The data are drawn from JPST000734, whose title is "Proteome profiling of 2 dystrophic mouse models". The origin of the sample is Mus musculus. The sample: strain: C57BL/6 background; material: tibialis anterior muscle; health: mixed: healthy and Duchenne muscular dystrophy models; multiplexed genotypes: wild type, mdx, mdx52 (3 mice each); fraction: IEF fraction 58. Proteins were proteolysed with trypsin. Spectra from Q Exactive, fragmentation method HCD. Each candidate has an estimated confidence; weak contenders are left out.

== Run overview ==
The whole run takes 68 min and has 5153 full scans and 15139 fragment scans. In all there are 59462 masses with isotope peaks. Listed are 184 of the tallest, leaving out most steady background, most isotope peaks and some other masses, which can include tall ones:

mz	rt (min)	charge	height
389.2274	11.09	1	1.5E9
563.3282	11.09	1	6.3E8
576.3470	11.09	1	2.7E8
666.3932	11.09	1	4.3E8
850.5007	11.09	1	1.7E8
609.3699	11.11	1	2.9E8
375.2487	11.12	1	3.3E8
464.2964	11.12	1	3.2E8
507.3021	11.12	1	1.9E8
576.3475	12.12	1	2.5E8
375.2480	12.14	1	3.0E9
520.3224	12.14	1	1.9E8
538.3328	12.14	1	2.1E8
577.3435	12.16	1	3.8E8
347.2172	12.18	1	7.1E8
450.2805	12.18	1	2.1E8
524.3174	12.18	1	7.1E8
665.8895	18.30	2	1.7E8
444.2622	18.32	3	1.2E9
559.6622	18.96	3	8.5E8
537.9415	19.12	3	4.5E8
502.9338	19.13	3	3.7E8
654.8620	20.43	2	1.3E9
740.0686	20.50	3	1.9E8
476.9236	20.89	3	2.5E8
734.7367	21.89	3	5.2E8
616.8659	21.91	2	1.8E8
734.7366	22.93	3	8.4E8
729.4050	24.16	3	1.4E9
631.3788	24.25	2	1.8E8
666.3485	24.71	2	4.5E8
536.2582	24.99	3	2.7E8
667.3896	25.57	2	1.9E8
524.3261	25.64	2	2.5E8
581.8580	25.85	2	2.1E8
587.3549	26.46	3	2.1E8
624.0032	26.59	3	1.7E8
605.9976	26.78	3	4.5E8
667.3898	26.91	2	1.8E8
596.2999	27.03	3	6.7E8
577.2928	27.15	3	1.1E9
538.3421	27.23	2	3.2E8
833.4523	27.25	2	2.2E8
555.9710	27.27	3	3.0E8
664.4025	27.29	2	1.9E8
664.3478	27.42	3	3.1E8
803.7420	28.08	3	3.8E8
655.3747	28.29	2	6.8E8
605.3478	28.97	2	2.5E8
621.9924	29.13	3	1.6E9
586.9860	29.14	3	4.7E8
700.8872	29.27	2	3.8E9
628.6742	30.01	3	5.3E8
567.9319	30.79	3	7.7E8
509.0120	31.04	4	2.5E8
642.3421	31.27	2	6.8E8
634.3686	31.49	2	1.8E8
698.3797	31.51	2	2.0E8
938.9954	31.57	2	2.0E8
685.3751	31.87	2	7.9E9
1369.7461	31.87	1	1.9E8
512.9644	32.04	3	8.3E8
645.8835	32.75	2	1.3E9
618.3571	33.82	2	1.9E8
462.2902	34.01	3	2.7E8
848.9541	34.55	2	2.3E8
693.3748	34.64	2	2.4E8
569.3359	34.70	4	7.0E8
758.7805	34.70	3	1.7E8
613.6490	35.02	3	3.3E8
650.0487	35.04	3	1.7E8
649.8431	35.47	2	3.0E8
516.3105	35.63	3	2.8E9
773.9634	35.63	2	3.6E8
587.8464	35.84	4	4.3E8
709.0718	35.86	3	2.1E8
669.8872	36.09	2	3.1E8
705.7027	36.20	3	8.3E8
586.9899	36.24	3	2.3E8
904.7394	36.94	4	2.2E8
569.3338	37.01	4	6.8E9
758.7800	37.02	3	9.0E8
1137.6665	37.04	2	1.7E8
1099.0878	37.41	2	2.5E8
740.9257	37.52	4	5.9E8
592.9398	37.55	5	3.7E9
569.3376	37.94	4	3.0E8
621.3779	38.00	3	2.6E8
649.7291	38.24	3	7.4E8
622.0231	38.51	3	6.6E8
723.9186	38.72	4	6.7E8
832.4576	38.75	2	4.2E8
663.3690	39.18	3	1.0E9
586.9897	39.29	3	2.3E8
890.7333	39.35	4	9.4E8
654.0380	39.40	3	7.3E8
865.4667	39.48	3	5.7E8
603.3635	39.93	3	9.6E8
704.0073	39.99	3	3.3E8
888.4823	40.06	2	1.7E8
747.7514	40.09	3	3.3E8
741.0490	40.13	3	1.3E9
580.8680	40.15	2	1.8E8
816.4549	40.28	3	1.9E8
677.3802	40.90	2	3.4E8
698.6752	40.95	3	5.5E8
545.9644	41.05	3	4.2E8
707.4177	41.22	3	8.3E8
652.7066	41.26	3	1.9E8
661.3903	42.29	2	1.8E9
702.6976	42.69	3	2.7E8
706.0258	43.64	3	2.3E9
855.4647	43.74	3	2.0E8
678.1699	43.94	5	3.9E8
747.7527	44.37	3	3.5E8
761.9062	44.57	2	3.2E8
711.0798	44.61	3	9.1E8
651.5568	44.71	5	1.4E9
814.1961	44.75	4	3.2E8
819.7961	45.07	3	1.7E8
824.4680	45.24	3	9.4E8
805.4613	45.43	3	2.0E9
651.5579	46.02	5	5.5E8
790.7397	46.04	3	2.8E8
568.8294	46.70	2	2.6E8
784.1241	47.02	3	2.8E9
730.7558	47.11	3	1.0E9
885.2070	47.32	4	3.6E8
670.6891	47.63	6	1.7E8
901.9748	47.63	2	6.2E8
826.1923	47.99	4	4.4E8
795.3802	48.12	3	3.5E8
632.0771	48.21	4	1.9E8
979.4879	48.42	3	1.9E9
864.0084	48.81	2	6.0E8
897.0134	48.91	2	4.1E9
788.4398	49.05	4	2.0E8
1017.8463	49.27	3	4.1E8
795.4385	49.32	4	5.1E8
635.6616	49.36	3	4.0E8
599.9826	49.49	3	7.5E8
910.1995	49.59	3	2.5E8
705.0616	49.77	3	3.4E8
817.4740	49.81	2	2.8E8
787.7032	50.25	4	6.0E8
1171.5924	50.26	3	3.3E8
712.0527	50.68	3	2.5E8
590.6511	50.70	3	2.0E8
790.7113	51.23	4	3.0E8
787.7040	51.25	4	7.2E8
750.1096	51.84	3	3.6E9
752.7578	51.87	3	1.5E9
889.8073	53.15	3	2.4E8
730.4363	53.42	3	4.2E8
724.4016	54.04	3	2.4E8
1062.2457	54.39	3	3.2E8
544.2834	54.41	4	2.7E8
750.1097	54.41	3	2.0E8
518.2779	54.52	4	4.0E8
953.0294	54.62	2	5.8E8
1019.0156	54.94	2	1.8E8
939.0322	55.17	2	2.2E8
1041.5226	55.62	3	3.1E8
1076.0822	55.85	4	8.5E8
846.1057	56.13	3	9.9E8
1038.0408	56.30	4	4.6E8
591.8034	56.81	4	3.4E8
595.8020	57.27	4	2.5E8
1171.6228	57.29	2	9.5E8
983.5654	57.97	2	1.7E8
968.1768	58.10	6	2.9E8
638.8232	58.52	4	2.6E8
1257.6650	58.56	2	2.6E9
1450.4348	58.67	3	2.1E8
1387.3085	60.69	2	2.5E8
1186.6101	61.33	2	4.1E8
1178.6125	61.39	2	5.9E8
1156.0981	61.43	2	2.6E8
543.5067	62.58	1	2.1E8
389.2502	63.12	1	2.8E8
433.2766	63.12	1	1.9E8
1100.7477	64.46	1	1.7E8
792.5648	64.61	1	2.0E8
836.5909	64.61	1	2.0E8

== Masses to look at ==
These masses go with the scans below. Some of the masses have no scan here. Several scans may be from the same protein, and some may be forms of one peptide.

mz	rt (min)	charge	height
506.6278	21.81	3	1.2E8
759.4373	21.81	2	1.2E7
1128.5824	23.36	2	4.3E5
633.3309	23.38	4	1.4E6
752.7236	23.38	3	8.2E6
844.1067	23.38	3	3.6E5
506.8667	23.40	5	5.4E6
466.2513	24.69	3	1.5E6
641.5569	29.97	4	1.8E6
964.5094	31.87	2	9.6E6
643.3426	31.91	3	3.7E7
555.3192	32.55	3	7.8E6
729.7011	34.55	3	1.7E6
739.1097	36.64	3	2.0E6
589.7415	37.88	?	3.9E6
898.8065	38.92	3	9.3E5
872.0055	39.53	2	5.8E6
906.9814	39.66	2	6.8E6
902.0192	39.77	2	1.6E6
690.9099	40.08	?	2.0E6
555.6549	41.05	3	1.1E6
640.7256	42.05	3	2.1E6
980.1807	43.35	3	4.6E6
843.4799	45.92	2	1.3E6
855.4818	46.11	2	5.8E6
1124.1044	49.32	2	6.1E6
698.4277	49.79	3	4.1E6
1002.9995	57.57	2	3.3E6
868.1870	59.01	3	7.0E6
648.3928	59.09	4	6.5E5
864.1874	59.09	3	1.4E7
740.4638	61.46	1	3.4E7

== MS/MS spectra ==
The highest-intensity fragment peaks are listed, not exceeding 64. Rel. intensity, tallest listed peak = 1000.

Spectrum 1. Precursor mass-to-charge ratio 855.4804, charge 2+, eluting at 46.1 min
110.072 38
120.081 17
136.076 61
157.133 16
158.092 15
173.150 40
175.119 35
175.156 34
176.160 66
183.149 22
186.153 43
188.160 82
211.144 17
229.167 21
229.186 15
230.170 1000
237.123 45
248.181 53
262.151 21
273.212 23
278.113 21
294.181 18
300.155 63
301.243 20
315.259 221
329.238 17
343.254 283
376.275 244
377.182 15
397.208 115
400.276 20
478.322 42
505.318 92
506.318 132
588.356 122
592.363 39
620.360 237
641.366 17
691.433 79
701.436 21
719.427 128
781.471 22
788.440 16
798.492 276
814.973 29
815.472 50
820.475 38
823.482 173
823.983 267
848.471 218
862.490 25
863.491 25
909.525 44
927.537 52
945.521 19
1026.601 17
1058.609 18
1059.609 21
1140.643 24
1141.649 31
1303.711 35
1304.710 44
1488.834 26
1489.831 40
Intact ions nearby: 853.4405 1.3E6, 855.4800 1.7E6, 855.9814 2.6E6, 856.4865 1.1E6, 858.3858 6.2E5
Peptide: [+229.1629]-IYNVEPLM[+15.9949]EK[+229.1629]
Estimated confidence: secure
Fragment annotation: 376.275 (y1) | 505.318 (y2) | 862.490 (y5) | 343.254 (b1) | 506.318 (b2) | 620.360 (b3) | 719.427 (b4) | 848.471 (b5) | 945.521 (b6) | 1058.609 (b7) | 588.356 (y3-CH4SO) | 701.436 (y4-CH4SO) | 798.492 (y5-CH4SO) | 927.537 (y6-CH4SO) | 1026.601 (y7-CH4SO) | 1140.643 (y8-CH4SO) | 1303.711 (y9-CH4SO) | 1141.649 (b8-CH4SO) | 315.259 (a1) | 478.322 (a2) | 592.363 (a3) | 691.433 (a4) | 820.475 (a5) | 823.482 (precursor-CH4SO++) | 377.182 (int YNV) | 136.076 (imm(Y)) | 230.170 (cleaved tag) | 823.983 (precursor-CH4SO++ 13C) | 863.491 (y5 13C) | 1059.609 (b7 13C) | 1304.710 (y9-CH4SO 13C)

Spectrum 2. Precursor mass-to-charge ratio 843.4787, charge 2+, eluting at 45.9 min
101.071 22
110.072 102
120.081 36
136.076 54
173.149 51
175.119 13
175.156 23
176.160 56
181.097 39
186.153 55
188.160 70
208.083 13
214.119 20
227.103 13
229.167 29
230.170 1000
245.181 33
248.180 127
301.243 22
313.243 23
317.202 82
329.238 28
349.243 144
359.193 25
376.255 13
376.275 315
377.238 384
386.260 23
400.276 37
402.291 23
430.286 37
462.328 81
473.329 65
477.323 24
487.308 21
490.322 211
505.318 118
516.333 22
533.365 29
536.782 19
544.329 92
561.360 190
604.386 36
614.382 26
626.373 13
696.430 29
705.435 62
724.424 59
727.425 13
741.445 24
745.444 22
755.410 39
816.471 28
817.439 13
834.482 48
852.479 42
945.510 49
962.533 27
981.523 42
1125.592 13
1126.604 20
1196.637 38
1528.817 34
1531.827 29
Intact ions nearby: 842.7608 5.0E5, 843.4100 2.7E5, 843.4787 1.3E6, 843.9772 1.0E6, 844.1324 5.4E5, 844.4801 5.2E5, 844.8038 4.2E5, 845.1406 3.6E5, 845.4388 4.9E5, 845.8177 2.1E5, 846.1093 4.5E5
Peptide: [+229.1629]-FIAYQETVEK[+229.1629]
Estimated confidence: secure
Fragment annotation: 376.275 (y1) | 505.318 (y2) | 604.386 (y3) | 705.435 (y4) | 834.482 (y5) | 962.533 (y6) | 1125.592 (y7) | 1196.637 (y8) | 377.238 (b1) | 490.322 (b2) | 561.360 (b3) | 724.424 (b4) | 852.479 (b5) | 981.523 (b6) | 487.308 (y2-H2O) | 816.471 (y5-H2O) | 945.510 (y6-NH3) | 349.243 (a1) | 462.328 (a2) | 533.365 (a3) | 696.430 (a4) | 101.071 (imm(Q)) | 120.081 (imm(F)) | 136.076 (imm(Y)) | 230.170 (cleaved tag)

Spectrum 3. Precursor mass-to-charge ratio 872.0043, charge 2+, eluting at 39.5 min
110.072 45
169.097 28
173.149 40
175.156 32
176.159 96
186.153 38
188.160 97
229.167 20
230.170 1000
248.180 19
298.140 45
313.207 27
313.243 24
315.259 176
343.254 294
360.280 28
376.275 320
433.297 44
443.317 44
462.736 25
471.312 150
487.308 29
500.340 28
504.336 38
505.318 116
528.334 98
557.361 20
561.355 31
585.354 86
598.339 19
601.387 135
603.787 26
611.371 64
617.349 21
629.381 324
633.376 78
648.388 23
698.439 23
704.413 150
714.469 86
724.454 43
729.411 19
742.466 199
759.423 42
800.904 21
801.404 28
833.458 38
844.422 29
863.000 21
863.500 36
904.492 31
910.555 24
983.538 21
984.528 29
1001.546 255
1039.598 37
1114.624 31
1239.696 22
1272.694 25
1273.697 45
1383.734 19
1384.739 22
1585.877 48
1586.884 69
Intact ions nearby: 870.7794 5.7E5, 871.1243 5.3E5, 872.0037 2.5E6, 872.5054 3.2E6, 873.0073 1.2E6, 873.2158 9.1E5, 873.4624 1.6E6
Peptide: [+229.1629]-LQGTLPAEAQEK[+229.1629]
Estimated confidence: secure
Fragment annotation: 376.275 (y1) | 505.318 (y2) | 633.376 (y3) | 704.413 (y4) | 833.458 (y5) | 904.492 (y6) | 1001.546 (y7) | 1114.624 (y8) | 1272.694 (y10) | 343.254 (b1) | 471.312 (b2) | 528.334 (b3) | 629.381 (b4) | 742.466 (b5) | 910.555 (b7) | 1039.598 (b8) | 487.308 (y2-H2O) | 983.538 (y7-H2O) | 984.528 (y7-NH3) | 1383.734 (y11-NH3) | 611.371 (b4-H2O) | 724.454 (b5-H2O) | 315.259 (a1) | 443.317 (a2) | 500.340 (a3) | 601.387 (a4) | 714.469 (a5) | 863.000 (precursor-H2O++) | 863.500 (precursor-NH3++) | 169.097 (int PA) | 298.140 (int PAE) | 230.170 (cleaved tag) | 1384.739 (y11-NH3 13C)

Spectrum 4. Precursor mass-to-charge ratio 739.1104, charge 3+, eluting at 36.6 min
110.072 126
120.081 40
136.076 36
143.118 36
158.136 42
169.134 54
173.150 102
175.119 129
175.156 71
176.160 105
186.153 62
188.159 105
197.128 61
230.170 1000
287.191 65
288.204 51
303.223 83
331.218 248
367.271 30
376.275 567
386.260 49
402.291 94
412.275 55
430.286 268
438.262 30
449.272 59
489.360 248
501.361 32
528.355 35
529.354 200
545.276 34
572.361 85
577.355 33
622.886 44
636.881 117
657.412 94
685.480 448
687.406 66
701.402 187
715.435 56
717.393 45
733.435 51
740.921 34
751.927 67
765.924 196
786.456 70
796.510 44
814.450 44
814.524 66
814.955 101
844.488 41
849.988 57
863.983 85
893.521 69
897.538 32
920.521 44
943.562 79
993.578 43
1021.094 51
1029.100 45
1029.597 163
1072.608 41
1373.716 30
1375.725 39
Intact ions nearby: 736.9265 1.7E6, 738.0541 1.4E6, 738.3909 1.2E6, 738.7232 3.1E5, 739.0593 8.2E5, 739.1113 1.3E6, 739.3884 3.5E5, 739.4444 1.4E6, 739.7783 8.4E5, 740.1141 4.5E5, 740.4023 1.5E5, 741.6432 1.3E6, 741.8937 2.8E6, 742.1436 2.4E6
Peptide: [+229.1629]-TVVQEK[+229.1629]EEEPVIK[+229.1629]
Estimated confidence: secure
Fragment annotation: 376.275 (y1) | 489.360 (y2) | 685.480 (y4) | 814.524 (y5) | 943.562 (y6) | 1072.608 (y7) | 715.435 (y8++) | 893.521 (y11++) | 331.218 (b1) | 430.286 (b2) | 529.354 (b3) | 657.412 (b4) | 786.456 (b5) | 572.361 (b6++) | 636.881 (b7++) | 701.402 (b8++) | 765.924 (b9++) | 814.450 (b10++) | 863.983 (b11++) | 920.521 (b12++) | 796.510 (y5-H2O) | 412.275 (b2-H2O) | 303.223 (a1) | 402.291 (a2) | 501.361 (a3) | 733.435 (precursor-NH3+++) | 169.134 (int PV-CO) | 197.128 (int PV) | 230.170 (cleaved tag)

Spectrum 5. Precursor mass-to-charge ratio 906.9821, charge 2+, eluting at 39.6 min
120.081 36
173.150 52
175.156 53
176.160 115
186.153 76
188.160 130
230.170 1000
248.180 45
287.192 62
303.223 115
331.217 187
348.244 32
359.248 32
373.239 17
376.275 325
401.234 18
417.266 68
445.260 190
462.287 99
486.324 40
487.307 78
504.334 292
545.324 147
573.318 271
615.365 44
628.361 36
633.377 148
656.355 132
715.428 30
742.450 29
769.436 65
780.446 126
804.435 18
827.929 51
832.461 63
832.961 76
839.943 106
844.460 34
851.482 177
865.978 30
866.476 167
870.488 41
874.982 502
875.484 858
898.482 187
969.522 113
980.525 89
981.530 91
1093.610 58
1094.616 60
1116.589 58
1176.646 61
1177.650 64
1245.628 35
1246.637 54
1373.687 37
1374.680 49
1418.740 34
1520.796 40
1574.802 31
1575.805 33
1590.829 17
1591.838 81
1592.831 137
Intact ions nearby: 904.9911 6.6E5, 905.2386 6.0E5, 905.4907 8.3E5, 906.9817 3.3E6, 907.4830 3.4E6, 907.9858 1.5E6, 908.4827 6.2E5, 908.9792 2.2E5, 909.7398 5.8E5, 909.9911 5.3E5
Peptide: [+229.1629]-TNQM[+15.9949]LEAFEQK[+229.1629]
Estimated confidence: secure
Fragment annotation: 376.275 (y1) | 504.334 (y2) | 633.377 (y3) | 780.446 (y4) | 851.482 (y5) | 980.525 (y6) | 1093.610 (y7) | 331.217 (b1) | 445.260 (b2) | 573.318 (b3) | 359.248 (y1-NH3) | 486.324 (y2-H2O) | 487.307 (y2-NH3) | 615.365 (y3-H2O) | 1176.646 (y8-CH4SO) | 1418.740 (y10-CH4SO) | 656.355 (b4-CH4SO) | 769.436 (b5-CH4SO) | 898.482 (b6-CH4SO) | 969.522 (b7-CH4SO) | 1116.589 (b8-CH4SO) | 1245.628 (b9-CH4SO) | 1373.687 (b10-CH4SO) | 303.223 (a1) | 417.266 (a2) | 545.324 (a3) | 874.982 (precursor-CH4SO++) | 120.081 (imm(F)) | 230.170 (cleaved tag) | 875.484 (precursor-CH4SO++ 13C) | 981.530 (y6 13C) | 1094.616 (y7 13C) | 1177.650 (y8-CH4SO 13C) | 1374.680 (b10-CH4SO 13C)

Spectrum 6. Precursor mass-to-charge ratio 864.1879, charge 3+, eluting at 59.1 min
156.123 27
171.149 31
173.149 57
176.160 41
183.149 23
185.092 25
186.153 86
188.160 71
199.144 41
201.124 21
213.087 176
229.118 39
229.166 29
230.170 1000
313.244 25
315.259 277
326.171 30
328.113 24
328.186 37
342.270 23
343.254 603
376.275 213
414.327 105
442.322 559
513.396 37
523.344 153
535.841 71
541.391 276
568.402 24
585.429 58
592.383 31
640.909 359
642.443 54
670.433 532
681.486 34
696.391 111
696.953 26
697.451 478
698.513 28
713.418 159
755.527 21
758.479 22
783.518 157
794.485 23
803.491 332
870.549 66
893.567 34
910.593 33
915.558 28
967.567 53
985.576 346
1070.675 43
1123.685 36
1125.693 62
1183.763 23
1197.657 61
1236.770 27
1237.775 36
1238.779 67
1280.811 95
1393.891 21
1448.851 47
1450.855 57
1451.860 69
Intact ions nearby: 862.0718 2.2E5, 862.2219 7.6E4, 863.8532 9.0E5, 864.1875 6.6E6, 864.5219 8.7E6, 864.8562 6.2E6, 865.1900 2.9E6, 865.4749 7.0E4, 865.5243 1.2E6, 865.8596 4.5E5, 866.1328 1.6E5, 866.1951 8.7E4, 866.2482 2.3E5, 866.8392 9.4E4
Peptide: [+229.1629]-LVVEISDPDLPLK[+229.1629]W[+3.9949]FK[+229.1629]
Estimated confidence: probable
Fragment annotation: 376.275 (y1) | 523.344 (y2) | 713.418 (y3) | 1070.675 (y4) | 535.841 (y4++) | 1183.763 (y5) | 592.383 (y5++) | 1280.811 (y6) | 640.909 (y6++) | 1393.891 (y7) | 697.451 (y7++) | 803.491 (y9++) | 343.254 (b1) | 442.322 (b2) | 541.391 (b3) | 670.433 (b4) | 783.518 (b5) | 870.549 (b6) | 985.576 (b7) | 1197.657 (b9) | 696.391 (y3-NH3) | 794.485 (y9-H2O++) | 967.567 (b7-H2O) | 315.259 (a1) | 414.327 (a2) | 513.396 (a3) | 755.527 (a5) | 171.149 (int VV-CO) | 185.092 (int DP-CO) | 199.144 (int VV) | 201.124 (int IS) | 213.087 (int DP) | 229.118 (int VE) | 326.171 (int PDL) | 328.113 (int DPD) | 328.186 (int VVE) | 568.402 (int PLK[+229.1629]) | 681.486 (int LPLK[+229.1629]) | 758.479 (int PLK[+229.1629]W[+3.9949]) | 893.567 (int PDLPLK[+229.1629]) | 230.170 (cleaved tag)

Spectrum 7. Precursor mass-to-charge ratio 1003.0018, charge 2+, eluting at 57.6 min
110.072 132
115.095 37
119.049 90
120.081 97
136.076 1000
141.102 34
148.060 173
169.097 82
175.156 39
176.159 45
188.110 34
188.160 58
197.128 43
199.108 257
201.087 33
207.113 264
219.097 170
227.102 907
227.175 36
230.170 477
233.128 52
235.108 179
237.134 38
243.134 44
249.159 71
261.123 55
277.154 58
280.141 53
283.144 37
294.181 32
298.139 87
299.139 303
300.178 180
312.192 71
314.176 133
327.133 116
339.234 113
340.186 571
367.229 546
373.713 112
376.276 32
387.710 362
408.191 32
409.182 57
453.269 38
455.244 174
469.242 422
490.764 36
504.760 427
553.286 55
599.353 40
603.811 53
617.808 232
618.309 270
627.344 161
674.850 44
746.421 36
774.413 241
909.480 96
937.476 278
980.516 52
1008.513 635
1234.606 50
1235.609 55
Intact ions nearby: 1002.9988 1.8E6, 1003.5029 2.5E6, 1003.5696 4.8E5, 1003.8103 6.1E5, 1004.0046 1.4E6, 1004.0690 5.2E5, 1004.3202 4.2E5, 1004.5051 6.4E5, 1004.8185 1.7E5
Peptide: [+229.1629]-HPYFYAPELLYYAE
Estimated confidence: secure
Fragment annotation: 148.060 (y1) | 219.097 (y2) | 367.229 (b1) | 627.344 (b3) | 774.413 (b4) | 937.476 (b5) | 1008.513 (b6) | 553.286 (b7++) | 1234.606 (b8) | 617.808 (b8++) | 201.087 (y2-H2O) | 339.234 (a1) | 599.353 (a3) | 746.421 (a4) | 909.480 (a5) | 980.516 (a6) | 298.139 (int APE) | 340.186 (int PEL) | 408.191 (int PYF) | 453.269 (int PELL) | 110.072 (imm(H)) | 120.081 (imm(F)) | 136.076 (imm(Y)) | 230.170 (cleaved tag) | 618.309 (b8++ 13C) | 1235.609 (b8 13C)

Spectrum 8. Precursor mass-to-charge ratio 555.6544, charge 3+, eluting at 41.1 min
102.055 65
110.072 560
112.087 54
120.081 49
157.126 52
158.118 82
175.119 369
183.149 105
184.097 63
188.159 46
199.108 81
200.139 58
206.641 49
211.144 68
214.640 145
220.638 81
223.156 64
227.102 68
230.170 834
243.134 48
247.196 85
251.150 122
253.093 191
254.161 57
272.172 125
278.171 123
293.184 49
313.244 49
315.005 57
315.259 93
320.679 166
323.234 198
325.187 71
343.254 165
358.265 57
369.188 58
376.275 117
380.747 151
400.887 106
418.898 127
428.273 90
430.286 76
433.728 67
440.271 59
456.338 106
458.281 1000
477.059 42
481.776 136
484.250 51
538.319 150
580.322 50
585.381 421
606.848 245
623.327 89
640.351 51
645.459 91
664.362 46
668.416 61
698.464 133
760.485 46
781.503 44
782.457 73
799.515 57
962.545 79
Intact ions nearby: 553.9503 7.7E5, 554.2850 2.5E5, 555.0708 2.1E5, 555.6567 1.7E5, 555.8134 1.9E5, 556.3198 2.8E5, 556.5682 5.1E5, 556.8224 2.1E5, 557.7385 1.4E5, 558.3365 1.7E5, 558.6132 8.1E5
Peptide: [+229.1629]-ILELTPEPDRPR
Estimated confidence: secure
Fragment annotation: 175.119 (y1) | 272.172 (y2) | 428.273 (y3) | 214.640 (y3++) | 640.351 (y5) | 320.679 (y5++) | 433.728 (y7++) | 484.250 (y8++) | 343.254 (b1) | 456.338 (b2) | 585.381 (b3) | 698.464 (b4) | 799.515 (b5) | 254.161 (y2-H2O) | 623.327 (y5-NH3) | 781.503 (b5-H2O) | 315.259 (a1) | 369.188 (int PDR) | 102.055 (imm(E)) | 112.087 (imm(R-NH3)) | 230.170 (cleaved tag)

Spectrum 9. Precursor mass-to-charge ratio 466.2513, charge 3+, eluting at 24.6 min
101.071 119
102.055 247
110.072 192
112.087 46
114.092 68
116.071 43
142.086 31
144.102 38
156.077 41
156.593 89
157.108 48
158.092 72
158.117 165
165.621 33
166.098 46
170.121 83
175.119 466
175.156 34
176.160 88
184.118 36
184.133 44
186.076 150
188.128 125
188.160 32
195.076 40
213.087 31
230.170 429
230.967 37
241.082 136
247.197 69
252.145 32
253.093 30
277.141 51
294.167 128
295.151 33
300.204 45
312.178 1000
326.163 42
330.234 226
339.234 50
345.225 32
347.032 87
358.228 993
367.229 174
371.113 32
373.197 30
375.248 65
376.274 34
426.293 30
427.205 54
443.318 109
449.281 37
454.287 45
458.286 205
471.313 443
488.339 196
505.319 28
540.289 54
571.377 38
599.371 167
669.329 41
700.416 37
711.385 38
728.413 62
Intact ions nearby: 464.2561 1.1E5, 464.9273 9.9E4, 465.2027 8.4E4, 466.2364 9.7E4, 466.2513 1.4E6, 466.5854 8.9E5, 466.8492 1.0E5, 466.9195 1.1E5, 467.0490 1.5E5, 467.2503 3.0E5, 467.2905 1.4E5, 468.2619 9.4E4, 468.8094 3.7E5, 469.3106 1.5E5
Peptide: [+229.1629]-QLQEELDHR
Estimated confidence: secure
Fragment annotation: 175.119 (y1) | 312.178 (y2) | 156.593 (y2++) | 427.205 (y3) | 540.289 (y4) | 669.329 (y5) | 358.228 (b1) | 471.313 (b2) | 599.371 (b3) | 728.413 (b4) | 157.108 (y1-H2O) | 158.092 (y1-NH3) | 294.167 (y2-H2O) | 295.151 (y2-NH3) | 326.163 (y5-H2O++) | 454.287 (b2-NH3) | 711.385 (b4-NH3) | 330.234 (a1) | 443.318 (a2) | 571.377 (a3) | 700.416 (a4) | 253.093 (int DH) | 101.071 (imm(Q)) | 102.055 (imm(E)) | 110.072 (imm(H)) | 112.087 (imm(R-NH3)) | 230.170 (cleaved tag)

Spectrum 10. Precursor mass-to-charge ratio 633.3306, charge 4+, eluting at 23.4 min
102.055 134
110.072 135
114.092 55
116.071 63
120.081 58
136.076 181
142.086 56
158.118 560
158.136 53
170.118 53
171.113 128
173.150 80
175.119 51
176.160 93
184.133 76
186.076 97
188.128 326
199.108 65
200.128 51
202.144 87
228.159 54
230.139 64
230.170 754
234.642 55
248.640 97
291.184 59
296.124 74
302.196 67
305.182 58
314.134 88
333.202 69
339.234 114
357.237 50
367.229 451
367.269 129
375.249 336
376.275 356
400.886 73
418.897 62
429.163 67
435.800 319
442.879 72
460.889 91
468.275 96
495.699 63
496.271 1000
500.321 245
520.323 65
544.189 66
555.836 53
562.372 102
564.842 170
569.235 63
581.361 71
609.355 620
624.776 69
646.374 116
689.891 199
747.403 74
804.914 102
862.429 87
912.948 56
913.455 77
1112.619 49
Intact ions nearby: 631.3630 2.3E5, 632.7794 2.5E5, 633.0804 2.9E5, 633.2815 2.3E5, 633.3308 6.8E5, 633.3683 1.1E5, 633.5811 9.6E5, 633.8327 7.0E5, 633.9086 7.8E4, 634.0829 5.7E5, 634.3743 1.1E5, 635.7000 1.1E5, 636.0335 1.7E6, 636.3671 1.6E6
Peptide: [+229.1629]-HELPTDDDSYEEHK[+229.1629]K[+229.1629]
Estimated confidence: secure
Fragment annotation: 376.275 (y1) | 367.269 (y2++) | 435.800 (y3++) | 500.321 (y4++) | 564.842 (y5++) | 646.374 (y6++) | 689.891 (y7++) | 747.403 (y8++) | 804.914 (y9++) | 862.429 (y10++) | 912.948 (y11++) | 367.229 (b1) | 496.271 (b2) | 248.640 (b2++) | 609.355 (b3) | 305.182 (b3++) | 555.836 (y5-H2O++) | 339.234 (a1) | 468.275 (a2) | 581.361 (a3) | 171.113 (int PT-CO) | 199.108 (int PT) | 296.124 (int PTD-H2O) | 314.134 (int PTD) | 429.163 (int PTDD) | 544.189 (int PTDDD) | 102.055 (imm(E)) | 110.072 (imm(H)) | 136.076 (imm(Y)) | 230.170 (cleaved tag) | 913.455 (y11++ 13C)

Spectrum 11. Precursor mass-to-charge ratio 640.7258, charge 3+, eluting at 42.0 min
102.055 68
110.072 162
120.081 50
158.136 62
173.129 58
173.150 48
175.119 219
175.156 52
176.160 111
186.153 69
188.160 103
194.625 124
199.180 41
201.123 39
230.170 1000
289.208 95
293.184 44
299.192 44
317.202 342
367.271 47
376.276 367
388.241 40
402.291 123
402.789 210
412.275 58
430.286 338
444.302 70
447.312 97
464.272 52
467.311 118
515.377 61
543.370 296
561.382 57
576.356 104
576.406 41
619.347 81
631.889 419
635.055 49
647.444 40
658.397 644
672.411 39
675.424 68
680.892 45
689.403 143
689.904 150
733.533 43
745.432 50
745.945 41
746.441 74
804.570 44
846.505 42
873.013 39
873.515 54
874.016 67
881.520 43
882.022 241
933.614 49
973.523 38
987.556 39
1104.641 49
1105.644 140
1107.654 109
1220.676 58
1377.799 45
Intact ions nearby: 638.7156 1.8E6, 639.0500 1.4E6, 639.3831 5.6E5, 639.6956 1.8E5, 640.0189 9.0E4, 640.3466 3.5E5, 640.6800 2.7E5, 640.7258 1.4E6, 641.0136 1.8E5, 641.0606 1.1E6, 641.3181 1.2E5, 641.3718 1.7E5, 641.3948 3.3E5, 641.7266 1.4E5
Peptide: [+229.1629]-SLLN[+0.9840]SLEEAK[+229.1629]K[+229.1629]
Estimated confidence: secure
Fragment annotation: 376.276 (y1) | 733.533 (y2) | 367.271 (y2++) | 804.570 (y3) | 402.789 (y3++) | 933.614 (y4) | 467.311 (y4++) | 631.889 (y7++) | 1377.799 (y8) | 689.403 (y8++) | 745.945 (y9++) | 317.202 (b1) | 430.286 (b2) | 543.370 (b3) | 658.397 (b4) | 745.432 (b5) | 987.556 (b7) | 680.892 (y8-NH3++) | 412.275 (b2-H2O) | 289.208 (a1) | 402.291 (a2) | 515.377 (a3) | 635.055 (precursor-NH3+++) | 173.129 (int SL-CO) | 201.123 (int SL) | 102.055 (imm(E)) | 230.170 (cleaved tag) | 689.904 (y8++ 13C)

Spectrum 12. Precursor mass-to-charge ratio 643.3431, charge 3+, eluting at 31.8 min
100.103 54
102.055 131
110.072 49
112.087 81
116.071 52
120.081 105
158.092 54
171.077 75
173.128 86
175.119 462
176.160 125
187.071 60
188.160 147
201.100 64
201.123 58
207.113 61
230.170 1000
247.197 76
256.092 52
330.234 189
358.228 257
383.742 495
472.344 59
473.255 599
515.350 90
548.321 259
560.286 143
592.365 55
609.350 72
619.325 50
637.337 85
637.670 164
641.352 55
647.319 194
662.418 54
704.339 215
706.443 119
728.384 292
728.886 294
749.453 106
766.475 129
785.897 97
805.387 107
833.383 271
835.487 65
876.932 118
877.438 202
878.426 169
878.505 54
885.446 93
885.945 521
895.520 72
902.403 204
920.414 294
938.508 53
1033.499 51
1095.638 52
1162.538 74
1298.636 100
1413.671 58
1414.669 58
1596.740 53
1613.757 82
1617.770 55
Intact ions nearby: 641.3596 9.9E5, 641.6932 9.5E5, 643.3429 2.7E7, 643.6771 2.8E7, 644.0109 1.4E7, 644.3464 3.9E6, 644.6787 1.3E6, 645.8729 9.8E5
Peptide: [+229.1629]-QDSSGQ[+0.9840]SLESFK[+229.1629]R
Estimated confidence: secure
Fragment annotation: 175.119 (y1) | 766.475 (y4) | 383.742 (y4++) | 895.520 (y5) | 1095.638 (y7) | 548.321 (y7++) | 641.352 (y9++) | 728.384 (y11++) | 785.897 (y12++) | 358.228 (b1) | 473.255 (b2) | 560.286 (b3) | 647.319 (b4) | 704.339 (b5) | 833.383 (b6) | 920.414 (b7) | 1033.499 (b8) | 1162.538 (b9) | 158.092 (y1-NH3) | 515.350 (y2-NH3) | 662.418 (y3-NH3) | 749.453 (y4-NH3) | 902.403 (b7-H2O) | 330.234 (a1) | 619.325 (a4) | 805.387 (a6) | 637.337 (precursor-H2O+++) | 637.670 (precursor-NH3+++) | 173.128 (int SL-CO) | 187.071 (int GQ[+0.9840]) | 201.123 (int SL) | 592.365 (int SFK[+229.1629]) | 102.055 (imm(E)) | 112.087 (imm(R-NH3)) | 120.081 (imm(F)) | 230.170 (cleaved tag) | 728.886 (y11++ 13C)

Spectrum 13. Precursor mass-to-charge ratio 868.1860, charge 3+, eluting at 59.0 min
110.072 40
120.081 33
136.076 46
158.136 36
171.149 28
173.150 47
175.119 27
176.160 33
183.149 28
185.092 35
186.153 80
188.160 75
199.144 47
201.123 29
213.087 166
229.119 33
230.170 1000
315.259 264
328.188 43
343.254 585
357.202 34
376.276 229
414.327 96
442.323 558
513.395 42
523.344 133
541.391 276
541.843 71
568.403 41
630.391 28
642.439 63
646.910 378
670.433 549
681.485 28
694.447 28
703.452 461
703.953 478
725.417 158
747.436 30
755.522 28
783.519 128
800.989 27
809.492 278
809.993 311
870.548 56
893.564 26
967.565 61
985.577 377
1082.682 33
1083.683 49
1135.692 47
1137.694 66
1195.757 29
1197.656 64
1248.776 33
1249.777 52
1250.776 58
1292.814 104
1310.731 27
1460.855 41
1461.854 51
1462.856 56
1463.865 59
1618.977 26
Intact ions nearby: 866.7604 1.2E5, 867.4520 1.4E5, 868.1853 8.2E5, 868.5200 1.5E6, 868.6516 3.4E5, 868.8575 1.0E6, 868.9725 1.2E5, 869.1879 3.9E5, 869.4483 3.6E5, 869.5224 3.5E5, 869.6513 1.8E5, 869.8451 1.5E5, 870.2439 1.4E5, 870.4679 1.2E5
Relative to scan 6, the neutral mass is about 11.99 Da heavier. Recurring here: scan 6's b3, b4, b5, b6, b7, b9, y1 and y2. Moved by the same mass, divided by the ion's charge: that scan's y3 to 725.417, y4 to 1082.682, y4++ to 541.843, y5 to 1195.757, y6 to 1292.814.
Peptide: [+229.1629]-LVVEISDPDLPLK[+229.1629]W[+15.9949]FK[+229.1629]
Estimated confidence: probable
Fragment annotation: 376.276 (y1) | 523.344 (y2) | 725.417 (y3) | 1082.682 (y4) | 541.843 (y4++) | 1195.757 (y5) | 1292.814 (y6) | 646.910 (y6++) | 703.452 (y7++) | 809.492 (y9++) | 343.254 (b1) | 442.323 (b2) | 541.391 (b3) | 670.433 (b4) | 783.519 (b5) | 870.548 (b6) | 985.577 (b7) | 1197.656 (b9) | 1310.731 (b10) | 967.565 (b7-H2O) | 315.259 (a1) | 414.327 (a2) | 513.395 (a3) | 642.439 (a4) | 755.522 (a5) | 171.149 (int VV-CO) | 185.092 (int DP-CO) | 199.144 (int VV) | 201.123 (int IS) | 213.087 (int DP) | 229.119 (int VE) | 328.188 (int VVE) | 568.403 (int PLK[+229.1629]) | 681.485 (int LPLK[+229.1629]) | 893.564 (int PDLPLK[+229.1629]) | 120.081 (imm(F)) | 230.170 (cleaved tag) | 703.953 (y7++ 13C) | 809.993 (y9++ 13C)

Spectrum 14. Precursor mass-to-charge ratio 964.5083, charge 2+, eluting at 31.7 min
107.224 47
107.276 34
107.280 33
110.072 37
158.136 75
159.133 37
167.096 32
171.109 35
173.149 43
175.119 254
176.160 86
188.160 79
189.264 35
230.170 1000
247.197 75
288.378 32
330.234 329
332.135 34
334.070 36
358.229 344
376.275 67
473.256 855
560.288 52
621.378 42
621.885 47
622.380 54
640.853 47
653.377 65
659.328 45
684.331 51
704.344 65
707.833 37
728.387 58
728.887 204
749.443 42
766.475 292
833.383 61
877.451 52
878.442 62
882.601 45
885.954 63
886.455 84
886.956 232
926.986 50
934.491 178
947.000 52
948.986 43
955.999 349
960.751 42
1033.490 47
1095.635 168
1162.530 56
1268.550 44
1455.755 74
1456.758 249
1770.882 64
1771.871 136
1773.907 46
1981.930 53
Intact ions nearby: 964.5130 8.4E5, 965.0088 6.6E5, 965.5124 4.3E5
The same neutral mass as scan 12, in a different charge state and at about the same time. The peaks in common include that scan's b5, b6, b8, b9, y1, y4, y7 and y11++.
Peptide: [+229.1629]-QDSSGQ[+0.9840]SLESFK[+229.1629]R
Estimated confidence: secure
Fragment annotation: 175.119 (y1) | 766.475 (y4) | 1095.635 (y7) | 1455.755 (y11) | 728.387 (y11++) | 358.229 (b1) | 473.256 (b2) | 560.288 (b3) | 704.344 (b5) | 833.383 (b6) | 1033.490 (b8) | 1162.530 (b9) | 877.451 (b12++) | 749.443 (y4-NH3) | 330.234 (a1) | 955.999 (precursor-NH3++) | 230.170 (cleaved tag)

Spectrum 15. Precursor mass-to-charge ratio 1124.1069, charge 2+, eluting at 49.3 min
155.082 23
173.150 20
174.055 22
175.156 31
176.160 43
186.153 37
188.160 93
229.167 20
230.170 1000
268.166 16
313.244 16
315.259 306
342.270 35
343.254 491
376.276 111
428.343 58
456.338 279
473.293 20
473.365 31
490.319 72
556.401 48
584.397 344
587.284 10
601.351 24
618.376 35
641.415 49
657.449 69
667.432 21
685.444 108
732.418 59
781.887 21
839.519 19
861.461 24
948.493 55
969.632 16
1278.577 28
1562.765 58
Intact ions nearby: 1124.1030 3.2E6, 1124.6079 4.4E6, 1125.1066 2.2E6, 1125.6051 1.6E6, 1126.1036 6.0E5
Peptide: [+229.1629]-IIQTPGLW[+31.9898]ESENQNK[+229.1629]
Estimated confidence: probable
Fragment annotation: 376.276 (y1) | 490.319 (y2) | 618.376 (y3) | 732.418 (y4) | 861.461 (y5) | 948.493 (y6) | 1562.765 (y11) | 781.887 (y11++) | 343.254 (b1) | 456.338 (b2) | 584.397 (b3) | 685.444 (b4) | 839.519 (b6) | 473.293 (y2-NH3) | 601.351 (y3-NH3) | 1278.577 (y8-NH3) | 667.432 (b4-H2O) | 315.259 (a1) | 428.343 (a2) | 556.401 (a3) | 657.449 (a4) | 155.082 (int PG) | 268.166 (int PGL) | 230.170 (cleaved tag)

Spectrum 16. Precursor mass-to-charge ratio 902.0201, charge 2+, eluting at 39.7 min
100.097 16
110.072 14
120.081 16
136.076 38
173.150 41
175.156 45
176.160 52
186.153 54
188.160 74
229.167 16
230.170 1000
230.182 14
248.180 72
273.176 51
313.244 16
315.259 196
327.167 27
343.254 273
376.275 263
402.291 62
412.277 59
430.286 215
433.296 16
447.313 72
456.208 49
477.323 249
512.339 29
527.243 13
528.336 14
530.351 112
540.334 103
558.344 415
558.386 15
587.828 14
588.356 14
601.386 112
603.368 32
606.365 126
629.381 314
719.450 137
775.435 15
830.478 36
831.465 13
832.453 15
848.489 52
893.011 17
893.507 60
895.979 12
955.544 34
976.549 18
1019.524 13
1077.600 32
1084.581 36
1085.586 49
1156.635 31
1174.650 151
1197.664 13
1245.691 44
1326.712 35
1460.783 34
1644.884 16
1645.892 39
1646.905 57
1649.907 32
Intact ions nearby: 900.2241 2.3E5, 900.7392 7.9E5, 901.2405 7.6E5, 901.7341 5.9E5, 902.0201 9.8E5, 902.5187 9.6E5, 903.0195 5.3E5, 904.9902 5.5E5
Peptide: [+229.1629]-LSQAPTQELETK[+229.1629]
Estimated confidence: secure
Fragment annotation: 376.275 (y1) | 477.323 (y2) | 606.365 (y3) | 719.450 (y4) | 848.489 (y5) | 976.549 (y6) | 1077.600 (y7) | 1174.650 (y8) | 587.828 (y8++) | 1245.691 (y9) | 1460.783 (y11) | 343.254 (b1) | 430.286 (b2) | 558.344 (b3) | 629.381 (b4) | 955.544 (b7) | 1084.581 (b8) | 1197.664 (b9) | 1326.712 (b10) | 588.356 (y3-H2O) | 830.478 (y5-H2O) | 831.465 (y5-NH3) | 1156.635 (y8-H2O) | 412.277 (b2-H2O) | 540.334 (b3-H2O) | 315.259 (a1) | 402.291 (a2) | 530.351 (a3) | 601.386 (a4) | 893.011 (precursor-H2O++) | 893.507 (precursor-NH3++) | 327.167 (int PTQ) | 456.208 (int PTQE) | 230.170 (cleaved tag) | 1085.586 (b8 13C)

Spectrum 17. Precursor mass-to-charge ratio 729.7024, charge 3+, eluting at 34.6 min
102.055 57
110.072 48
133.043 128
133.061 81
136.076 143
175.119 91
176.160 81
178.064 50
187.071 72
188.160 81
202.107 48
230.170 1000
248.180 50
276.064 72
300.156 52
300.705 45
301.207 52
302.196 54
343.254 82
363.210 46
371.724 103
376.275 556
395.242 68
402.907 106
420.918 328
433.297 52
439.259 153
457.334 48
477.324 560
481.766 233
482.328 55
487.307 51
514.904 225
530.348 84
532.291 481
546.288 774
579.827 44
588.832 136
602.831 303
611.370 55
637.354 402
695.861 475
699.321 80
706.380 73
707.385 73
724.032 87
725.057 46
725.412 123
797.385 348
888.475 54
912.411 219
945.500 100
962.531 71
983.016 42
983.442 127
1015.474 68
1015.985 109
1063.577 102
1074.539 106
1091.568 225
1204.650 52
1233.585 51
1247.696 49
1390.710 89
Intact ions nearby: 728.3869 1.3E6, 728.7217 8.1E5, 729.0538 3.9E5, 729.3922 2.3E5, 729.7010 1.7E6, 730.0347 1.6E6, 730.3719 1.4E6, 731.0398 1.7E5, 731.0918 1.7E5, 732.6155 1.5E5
Peptide: [+229.1629]-LRENYGELADC[+57.0215]C[+57.0215]TK[+229.1629]
Estimated confidence: secure
Fragment annotation: 376.275 (y1) | 477.324 (y2) | 637.354 (y3) | 797.385 (y4) | 912.411 (y5) | 983.442 (y6) | 343.254 (b1) | 371.724 (b4++) | 962.531 (b6) | 481.766 (b6++) | 1091.568 (b7) | 546.288 (b7++) | 1204.650 (b8) | 602.831 (b8++) | 1390.710 (b10) | 695.861 (b10++) | 482.328 (b2-NH3) | 611.370 (b3-NH3) | 725.412 (b4-NH3) | 363.210 (b4-NH3++) | 888.475 (b5-NH3) | 945.500 (b6-NH3) | 1074.539 (b7-NH3) | 1063.577 (a7) | 724.032 (precursor-NH3+++) | 187.071 (int GE) | 276.064 (int DC[+57.0215]) | 300.156 (int GEL) | 102.055 (imm(E)) | 133.043 (imm(C(cam))) | 136.076 (imm(Y)) | 230.170 (cleaved tag)

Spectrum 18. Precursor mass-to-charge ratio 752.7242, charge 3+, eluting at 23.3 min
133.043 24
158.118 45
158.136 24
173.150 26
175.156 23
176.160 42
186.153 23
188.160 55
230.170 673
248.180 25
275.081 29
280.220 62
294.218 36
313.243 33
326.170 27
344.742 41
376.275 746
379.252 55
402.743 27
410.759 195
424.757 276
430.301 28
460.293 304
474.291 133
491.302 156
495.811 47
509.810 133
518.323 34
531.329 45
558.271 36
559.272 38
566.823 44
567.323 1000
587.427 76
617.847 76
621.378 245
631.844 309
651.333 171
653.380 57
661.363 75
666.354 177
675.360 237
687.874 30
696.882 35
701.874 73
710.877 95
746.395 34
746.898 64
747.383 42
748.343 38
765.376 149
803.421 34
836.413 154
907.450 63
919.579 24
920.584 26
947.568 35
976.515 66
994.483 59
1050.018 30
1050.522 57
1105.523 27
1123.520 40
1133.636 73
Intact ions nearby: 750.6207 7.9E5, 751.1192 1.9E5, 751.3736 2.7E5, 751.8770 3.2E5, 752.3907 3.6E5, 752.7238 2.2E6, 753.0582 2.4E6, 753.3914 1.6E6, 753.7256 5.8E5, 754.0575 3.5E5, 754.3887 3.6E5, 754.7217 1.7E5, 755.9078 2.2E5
Peptide: [+229.1629]-K[+229.1629]TC[+57.0215]VADESAANC[+57.0215]DK[+229.1629]
Estimated confidence: secure
Fragment annotation: 376.275 (y1) | 491.302 (y2) | 651.333 (y3) | 326.170 (y3++) | 765.376 (y4) | 836.413 (y5) | 907.450 (y6) | 994.483 (y7) | 1123.520 (y8) | 587.427 (b1) | 294.218 (b1++) | 344.742 (b2++) | 424.757 (b3++) | 947.568 (b4) | 474.291 (b4++) | 509.810 (b5++) | 1133.636 (b6) | 567.323 (b6++) | 631.844 (b7++) | 675.360 (b8++) | 710.877 (b9++) | 746.395 (b10++) | 803.421 (b11++) | 748.343 (y4-NH3) | 1105.523 (y8-H2O) | 666.354 (b8-H2O++) | 701.874 (b9-H2O++) | 919.579 (a4) | 275.081 (int NC[+57.0215]) | 133.043 (imm(C(cam))) | 230.170 (cleaved tag) | 920.584 (a4 13C)

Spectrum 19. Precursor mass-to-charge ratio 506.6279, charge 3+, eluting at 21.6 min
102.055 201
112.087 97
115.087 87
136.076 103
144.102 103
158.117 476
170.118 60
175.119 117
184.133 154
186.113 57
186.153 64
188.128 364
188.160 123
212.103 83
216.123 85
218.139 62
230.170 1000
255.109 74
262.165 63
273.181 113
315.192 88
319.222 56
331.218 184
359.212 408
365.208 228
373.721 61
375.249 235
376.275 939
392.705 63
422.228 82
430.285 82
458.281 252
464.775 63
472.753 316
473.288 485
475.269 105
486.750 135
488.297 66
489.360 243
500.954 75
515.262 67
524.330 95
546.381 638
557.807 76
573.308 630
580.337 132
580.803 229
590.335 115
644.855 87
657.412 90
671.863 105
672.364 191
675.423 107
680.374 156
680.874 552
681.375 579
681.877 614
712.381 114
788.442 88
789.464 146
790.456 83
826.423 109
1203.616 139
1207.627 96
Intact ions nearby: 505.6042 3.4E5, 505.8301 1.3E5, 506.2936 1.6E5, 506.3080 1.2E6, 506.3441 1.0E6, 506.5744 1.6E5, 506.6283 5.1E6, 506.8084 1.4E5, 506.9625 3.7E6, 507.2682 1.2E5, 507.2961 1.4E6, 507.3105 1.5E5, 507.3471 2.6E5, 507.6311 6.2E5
Peptide: [+229.1629]-EVDRNEGLK[+229.1629]
Estimated confidence: secure
Fragment annotation: 376.275 (y1) | 489.360 (y2) | 546.381 (y3) | 675.423 (y4) | 789.464 (y5) | 473.288 (y6++) | 580.337 (y8++) | 359.212 (b1) | 458.281 (b2) | 573.308 (b3) | 365.208 (b4++) | 422.228 (b5++) | 486.750 (b6++) | 515.262 (b7++) | 657.412 (y4-H2O) | 464.775 (y6-NH3++) | 712.381 (b4-NH3) | 826.423 (b5-NH3) | 331.218 (a1) | 430.285 (a2) | 500.954 (precursor-NH3+++) | 102.055 (imm(E)) | 112.087 (imm(R-NH3)) | 230.170 (cleaved tag)

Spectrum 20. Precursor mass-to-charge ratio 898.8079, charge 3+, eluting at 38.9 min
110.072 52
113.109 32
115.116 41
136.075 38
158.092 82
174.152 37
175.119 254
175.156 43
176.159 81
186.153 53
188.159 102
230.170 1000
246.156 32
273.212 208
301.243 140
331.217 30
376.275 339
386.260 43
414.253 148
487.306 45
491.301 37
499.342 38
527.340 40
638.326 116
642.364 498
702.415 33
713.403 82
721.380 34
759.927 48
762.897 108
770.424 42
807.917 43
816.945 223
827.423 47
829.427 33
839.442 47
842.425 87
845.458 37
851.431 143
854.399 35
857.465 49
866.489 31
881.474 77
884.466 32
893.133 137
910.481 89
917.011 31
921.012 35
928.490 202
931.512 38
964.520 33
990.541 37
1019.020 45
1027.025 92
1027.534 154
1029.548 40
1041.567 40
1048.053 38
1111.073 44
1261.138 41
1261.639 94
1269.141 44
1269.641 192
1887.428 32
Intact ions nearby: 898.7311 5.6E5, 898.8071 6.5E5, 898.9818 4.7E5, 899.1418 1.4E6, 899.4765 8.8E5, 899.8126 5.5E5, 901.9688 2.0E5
Peptide: [+229.1629]-PSLDAGSAIEANK[+229.1629]QSEYTQAR
Estimated confidence: secure
Fragment annotation: 175.119 (y1) | 246.156 (y2) | 638.326 (y5) | 854.399 (y7) | 762.897 (y11++) | 827.423 (y12++) | 1027.025 (y17++) | 414.253 (b2) | 527.340 (b3) | 642.364 (b4) | 713.403 (b5) | 770.424 (b6) | 857.465 (b7) | 928.490 (b8) | 1041.567 (b9) | 921.012 (b14++) | 964.520 (b15++) | 158.092 (y1-NH3) | 839.442 (b7-H2O) | 910.481 (b8-H2O) | 386.260 (a2) | 499.342 (a3) | 893.133 (precursor-NH3+++) | 136.075 (imm(Y)) | 230.170 (cleaved tag) | 1027.534 (y17++ 13C)

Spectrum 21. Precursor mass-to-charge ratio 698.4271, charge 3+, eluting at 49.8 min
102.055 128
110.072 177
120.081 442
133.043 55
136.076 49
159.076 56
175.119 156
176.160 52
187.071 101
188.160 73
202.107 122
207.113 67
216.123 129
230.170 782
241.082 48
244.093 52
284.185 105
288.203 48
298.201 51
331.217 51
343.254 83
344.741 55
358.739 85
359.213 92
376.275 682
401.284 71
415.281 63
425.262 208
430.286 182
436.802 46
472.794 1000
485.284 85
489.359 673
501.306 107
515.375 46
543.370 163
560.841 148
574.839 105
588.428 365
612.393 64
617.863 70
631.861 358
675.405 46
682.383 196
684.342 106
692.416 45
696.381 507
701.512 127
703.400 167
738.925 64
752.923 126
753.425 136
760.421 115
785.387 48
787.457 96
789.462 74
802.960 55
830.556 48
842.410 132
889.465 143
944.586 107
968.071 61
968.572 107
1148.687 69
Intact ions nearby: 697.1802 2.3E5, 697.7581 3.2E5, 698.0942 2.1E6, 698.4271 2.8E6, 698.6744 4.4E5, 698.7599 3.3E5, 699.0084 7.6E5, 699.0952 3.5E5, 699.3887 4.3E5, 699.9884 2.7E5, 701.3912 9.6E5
Peptide: [+229.1629]-EK[+229.1629]LDGFNELVIK[+229.1629] at M+1
Estimated confidence: secure
Fragment annotation: 376.275 (y1) | 489.359 (y2) | 588.428 (y3) | 701.512 (y4) | 830.556 (y5) | 359.213 (b1) | 358.739 (b2++) | 415.281 (b3++) | 944.586 (b4) | 472.794 (b4++) | 501.306 (b5++) | 574.839 (b6++) | 631.861 (b7++) | 696.381 (b8++) | 752.923 (b9++) | 331.217 (a1) | 692.416 (precursor-NH3+++) | 244.093 (int NE) | 102.055 (imm(E)) | 120.081 (imm(F)) | 230.170 (cleaved tag) | 753.425 (b9++ 13C)

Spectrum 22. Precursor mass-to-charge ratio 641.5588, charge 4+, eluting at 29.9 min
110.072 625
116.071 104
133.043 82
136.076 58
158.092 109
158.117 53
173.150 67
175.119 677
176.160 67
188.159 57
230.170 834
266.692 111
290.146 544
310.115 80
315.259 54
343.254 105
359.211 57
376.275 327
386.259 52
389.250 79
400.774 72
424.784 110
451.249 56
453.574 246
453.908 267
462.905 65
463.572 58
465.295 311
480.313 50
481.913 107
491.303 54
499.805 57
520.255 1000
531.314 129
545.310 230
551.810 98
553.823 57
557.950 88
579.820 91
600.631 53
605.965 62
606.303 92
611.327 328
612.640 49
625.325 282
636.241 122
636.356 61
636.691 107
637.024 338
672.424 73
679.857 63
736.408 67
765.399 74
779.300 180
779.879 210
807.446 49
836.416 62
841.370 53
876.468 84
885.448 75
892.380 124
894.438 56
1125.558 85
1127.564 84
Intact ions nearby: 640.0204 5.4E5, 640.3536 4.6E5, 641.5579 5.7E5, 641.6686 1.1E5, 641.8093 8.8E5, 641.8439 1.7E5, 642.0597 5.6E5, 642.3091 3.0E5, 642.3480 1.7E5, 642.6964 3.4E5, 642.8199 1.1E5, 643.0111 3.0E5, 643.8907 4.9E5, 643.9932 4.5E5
Peptide: [+229.1629]-VNK[+229.1629]EC[+57.0215]C[+57.0215]HGDLLE[+14.0157]C[+57.0215]ADDR
Estimated confidence: probable
Fragment annotation: 175.119 (y1) | 290.146 (y2) | 636.241 (y5) | 779.300 (y6) | 892.380 (y7) | 400.774 (b3++) | 465.295 (b4++) | 545.310 (b5++) | 625.325 (b6++) | 462.905 (b7+++) | 481.913 (b8+++) | 779.879 (b9++) | 520.255 (b9+++) | 836.416 (b10++) | 557.950 (b10+++) | 158.092 (y1-NH3) | 310.115 (int HGD) | 110.072 (imm(H)) | 133.043 (imm(C(cam))) | 230.170 (cleaved tag)

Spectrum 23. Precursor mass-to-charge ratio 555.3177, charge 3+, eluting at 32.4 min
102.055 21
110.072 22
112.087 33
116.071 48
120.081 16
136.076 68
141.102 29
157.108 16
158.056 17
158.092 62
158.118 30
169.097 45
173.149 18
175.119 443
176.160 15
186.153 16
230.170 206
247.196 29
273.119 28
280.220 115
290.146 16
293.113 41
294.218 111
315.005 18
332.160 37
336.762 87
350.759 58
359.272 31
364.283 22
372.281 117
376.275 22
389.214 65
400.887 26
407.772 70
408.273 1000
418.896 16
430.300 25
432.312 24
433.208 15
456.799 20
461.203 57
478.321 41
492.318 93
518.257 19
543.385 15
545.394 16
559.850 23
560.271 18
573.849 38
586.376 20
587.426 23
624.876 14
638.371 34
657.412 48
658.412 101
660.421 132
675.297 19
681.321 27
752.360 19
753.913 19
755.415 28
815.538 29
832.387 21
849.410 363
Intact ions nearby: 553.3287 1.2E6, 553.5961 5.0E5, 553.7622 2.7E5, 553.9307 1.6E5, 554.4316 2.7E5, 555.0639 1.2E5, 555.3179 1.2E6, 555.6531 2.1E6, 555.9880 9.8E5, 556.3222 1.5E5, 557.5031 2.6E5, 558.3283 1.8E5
Peptide: [+229.1629]-K[+229.1629]LDPAYQ[+0.9840]VDR
Estimated confidence: secure
Fragment annotation: 175.119 (y1) | 290.146 (y2) | 389.214 (y3) | 518.257 (y4) | 681.321 (y5) | 752.360 (y6) | 849.410 (y7) | 587.426 (b1) | 294.218 (b1++) | 350.759 (b2++) | 815.538 (b3) | 408.273 (b3++) | 456.799 (b4++) | 492.318 (b5++) | 573.849 (b6++) | 638.371 (b7++) | 157.108 (y1-H2O) | 158.092 (y1-NH3) | 273.119 (y2-NH3) | 332.160 (y5-H2O++) | 832.387 (y7-NH3) | 141.102 (int PA-CO) | 169.097 (int PA) | 293.113 (int YQ[+0.9840]) | 461.203 (int PAYQ[+0.9840]) | 560.271 (int PAYQ[+0.9840]V) | 675.297 (int PAYQ[+0.9840]VD) | 112.087 (imm(R-NH3)) | 136.076 (imm(Y)) | 230.170 (cleaved tag)

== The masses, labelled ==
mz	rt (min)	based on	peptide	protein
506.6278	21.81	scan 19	[+229.1629]-EVDRNEGLK[+229.1629]	Rab18
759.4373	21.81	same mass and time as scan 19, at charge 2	[+229.1629]-EVDRNEGLK[+229.1629]	Rab18
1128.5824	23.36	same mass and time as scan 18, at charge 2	[+229.1629]-K[+229.1629]TC[+57.0215]VADESAANC[+57.0215]DK[+229.1629]	Alb
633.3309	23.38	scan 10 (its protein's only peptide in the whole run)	[+229.1629]-HELPTDDDSYEEHK[+229.1629]K[+229.1629]	Rnf181 (rests on one peptide)
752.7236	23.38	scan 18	[+229.1629]-K[+229.1629]TC[+57.0215]VADESAANC[+57.0215]DK[+229.1629]	Alb
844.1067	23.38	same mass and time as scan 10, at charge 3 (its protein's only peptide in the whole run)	[+229.1629]-HELPTDDDSYEEHK[+229.1629]K[+229.1629]	Rnf181 (rests on one peptide)
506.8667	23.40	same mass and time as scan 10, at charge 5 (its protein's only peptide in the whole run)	[+229.1629]-HELPTDDDSYEEHK[+229.1629]K[+229.1629]	Rnf181 (rests on one peptide)
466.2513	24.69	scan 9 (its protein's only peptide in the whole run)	[+229.1629]-QLQEELDHR	Pcnt (rests on one peptide)
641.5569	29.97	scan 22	[+229.1629]-VNK[+229.1629]EC[+57.0215]C[+57.0215]HGDLLE[+14.0157]C[+57.0215]ADDR	Alb
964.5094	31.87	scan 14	[+229.1629]-QDSSGQ[+0.9840]SLESFK[+229.1629]R	Mybpc2
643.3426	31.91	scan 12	[+229.1629]-QDSSGQ[+0.9840]SLESFK[+229.1629]R	Mybpc2
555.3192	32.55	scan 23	[+229.1629]-K[+229.1629]LDPAYQ[+0.9840]VDR	Mybpc2
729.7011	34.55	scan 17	[+229.1629]-LRENYGELADC[+57.0215]C[+57.0215]TK[+229.1629]	Alb
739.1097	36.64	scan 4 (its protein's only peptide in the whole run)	[+229.1629]-TVVQEK[+229.1629]EEEPVIK[+229.1629]	Atg2b (rests on one peptide)
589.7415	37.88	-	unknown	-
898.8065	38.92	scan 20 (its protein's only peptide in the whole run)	[+229.1629]-PSLDAGSAIEANK[+229.1629]QSEYTQAR	Srl (rests on one peptide)
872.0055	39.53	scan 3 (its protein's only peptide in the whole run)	[+229.1629]-LQGTLPAEAQEK[+229.1629]	C5 (rests on one peptide)
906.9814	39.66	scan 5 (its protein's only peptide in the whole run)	[+229.1629]-TNQM[+15.9949]LEAFEQK[+229.1629]	Npl (rests on one peptide)
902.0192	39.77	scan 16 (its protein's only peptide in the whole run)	[+229.1629]-LSQAPTQELETK[+229.1629]	Slc29a2 (rests on one peptide)
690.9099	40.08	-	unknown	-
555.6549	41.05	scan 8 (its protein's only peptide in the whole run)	[+229.1629]-ILELTPEPDRPR	Cdk13 (rests on one peptide)
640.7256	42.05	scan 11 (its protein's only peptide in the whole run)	[+229.1629]-SLLN[+0.9840]SLEEAK[+229.1629]K[+229.1629]	Clu (rests on one peptide)
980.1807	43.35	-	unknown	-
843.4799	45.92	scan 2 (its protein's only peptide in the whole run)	[+229.1629]-FIAYQETVEK[+229.1629]	Heatr3 (rests on one peptide)
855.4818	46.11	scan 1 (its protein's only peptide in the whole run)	[+229.1629]-IYNVEPLM[+15.9949]EK[+229.1629]	Wdr45 (rests on one peptide)
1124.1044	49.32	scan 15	[+229.1629]-IIQTPGLW[+31.9898]ESENQNK[+229.1629]	Rab18
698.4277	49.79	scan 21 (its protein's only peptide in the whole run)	[+229.1629]-EK[+229.1629]LDGFNELVIK[+229.1629] at M+1	Pcnt (rests on one peptide)
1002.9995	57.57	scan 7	[+229.1629]-HPYFYAPELLYYAE	Alb
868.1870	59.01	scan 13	[+229.1629]-LVVEISDPDLPLK[+229.1629]W[+15.9949]FK[+229.1629]	Mybpc2
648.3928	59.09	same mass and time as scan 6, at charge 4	[+229.1629]-LVVEISDPDLPLK[+229.1629]W[+3.9949]FK[+229.1629]	Mybpc2
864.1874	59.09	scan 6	[+229.1629]-LVVEISDPDLPLK[+229.1629]W[+3.9949]FK[+229.1629]	Mybpc2
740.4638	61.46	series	probably an ethoxylated polymer, one of a series with steps of C2H4O	-

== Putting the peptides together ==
- Scans 6, 12, 13, 14 and 23: 3 peptides of Myosin-binding protein C, fast-type (Mybpc2, Q5XKE0). These scans cover residues 154-166, 256-265 and 271-286 of its 1136 residues.
- Scans 7, 17, 18 and 22: 4 peptides of Albumin (Alb, P07724). These scans cover residues 75-88, 104-117, 170-183 and 265-281 of its 608 residues.
- Scans 9 and 21: 2 peptides of Pericentrin (Pcnt, P48725). These scans cover residues 1315-1326 and 1733-1741 of its 2898 residues.
- Scans 15 and 19: 2 peptides of Ras-related protein Rab-18 (Rab18, P35293). These scans cover residues 130-138 and 169-183 of its 206 residues.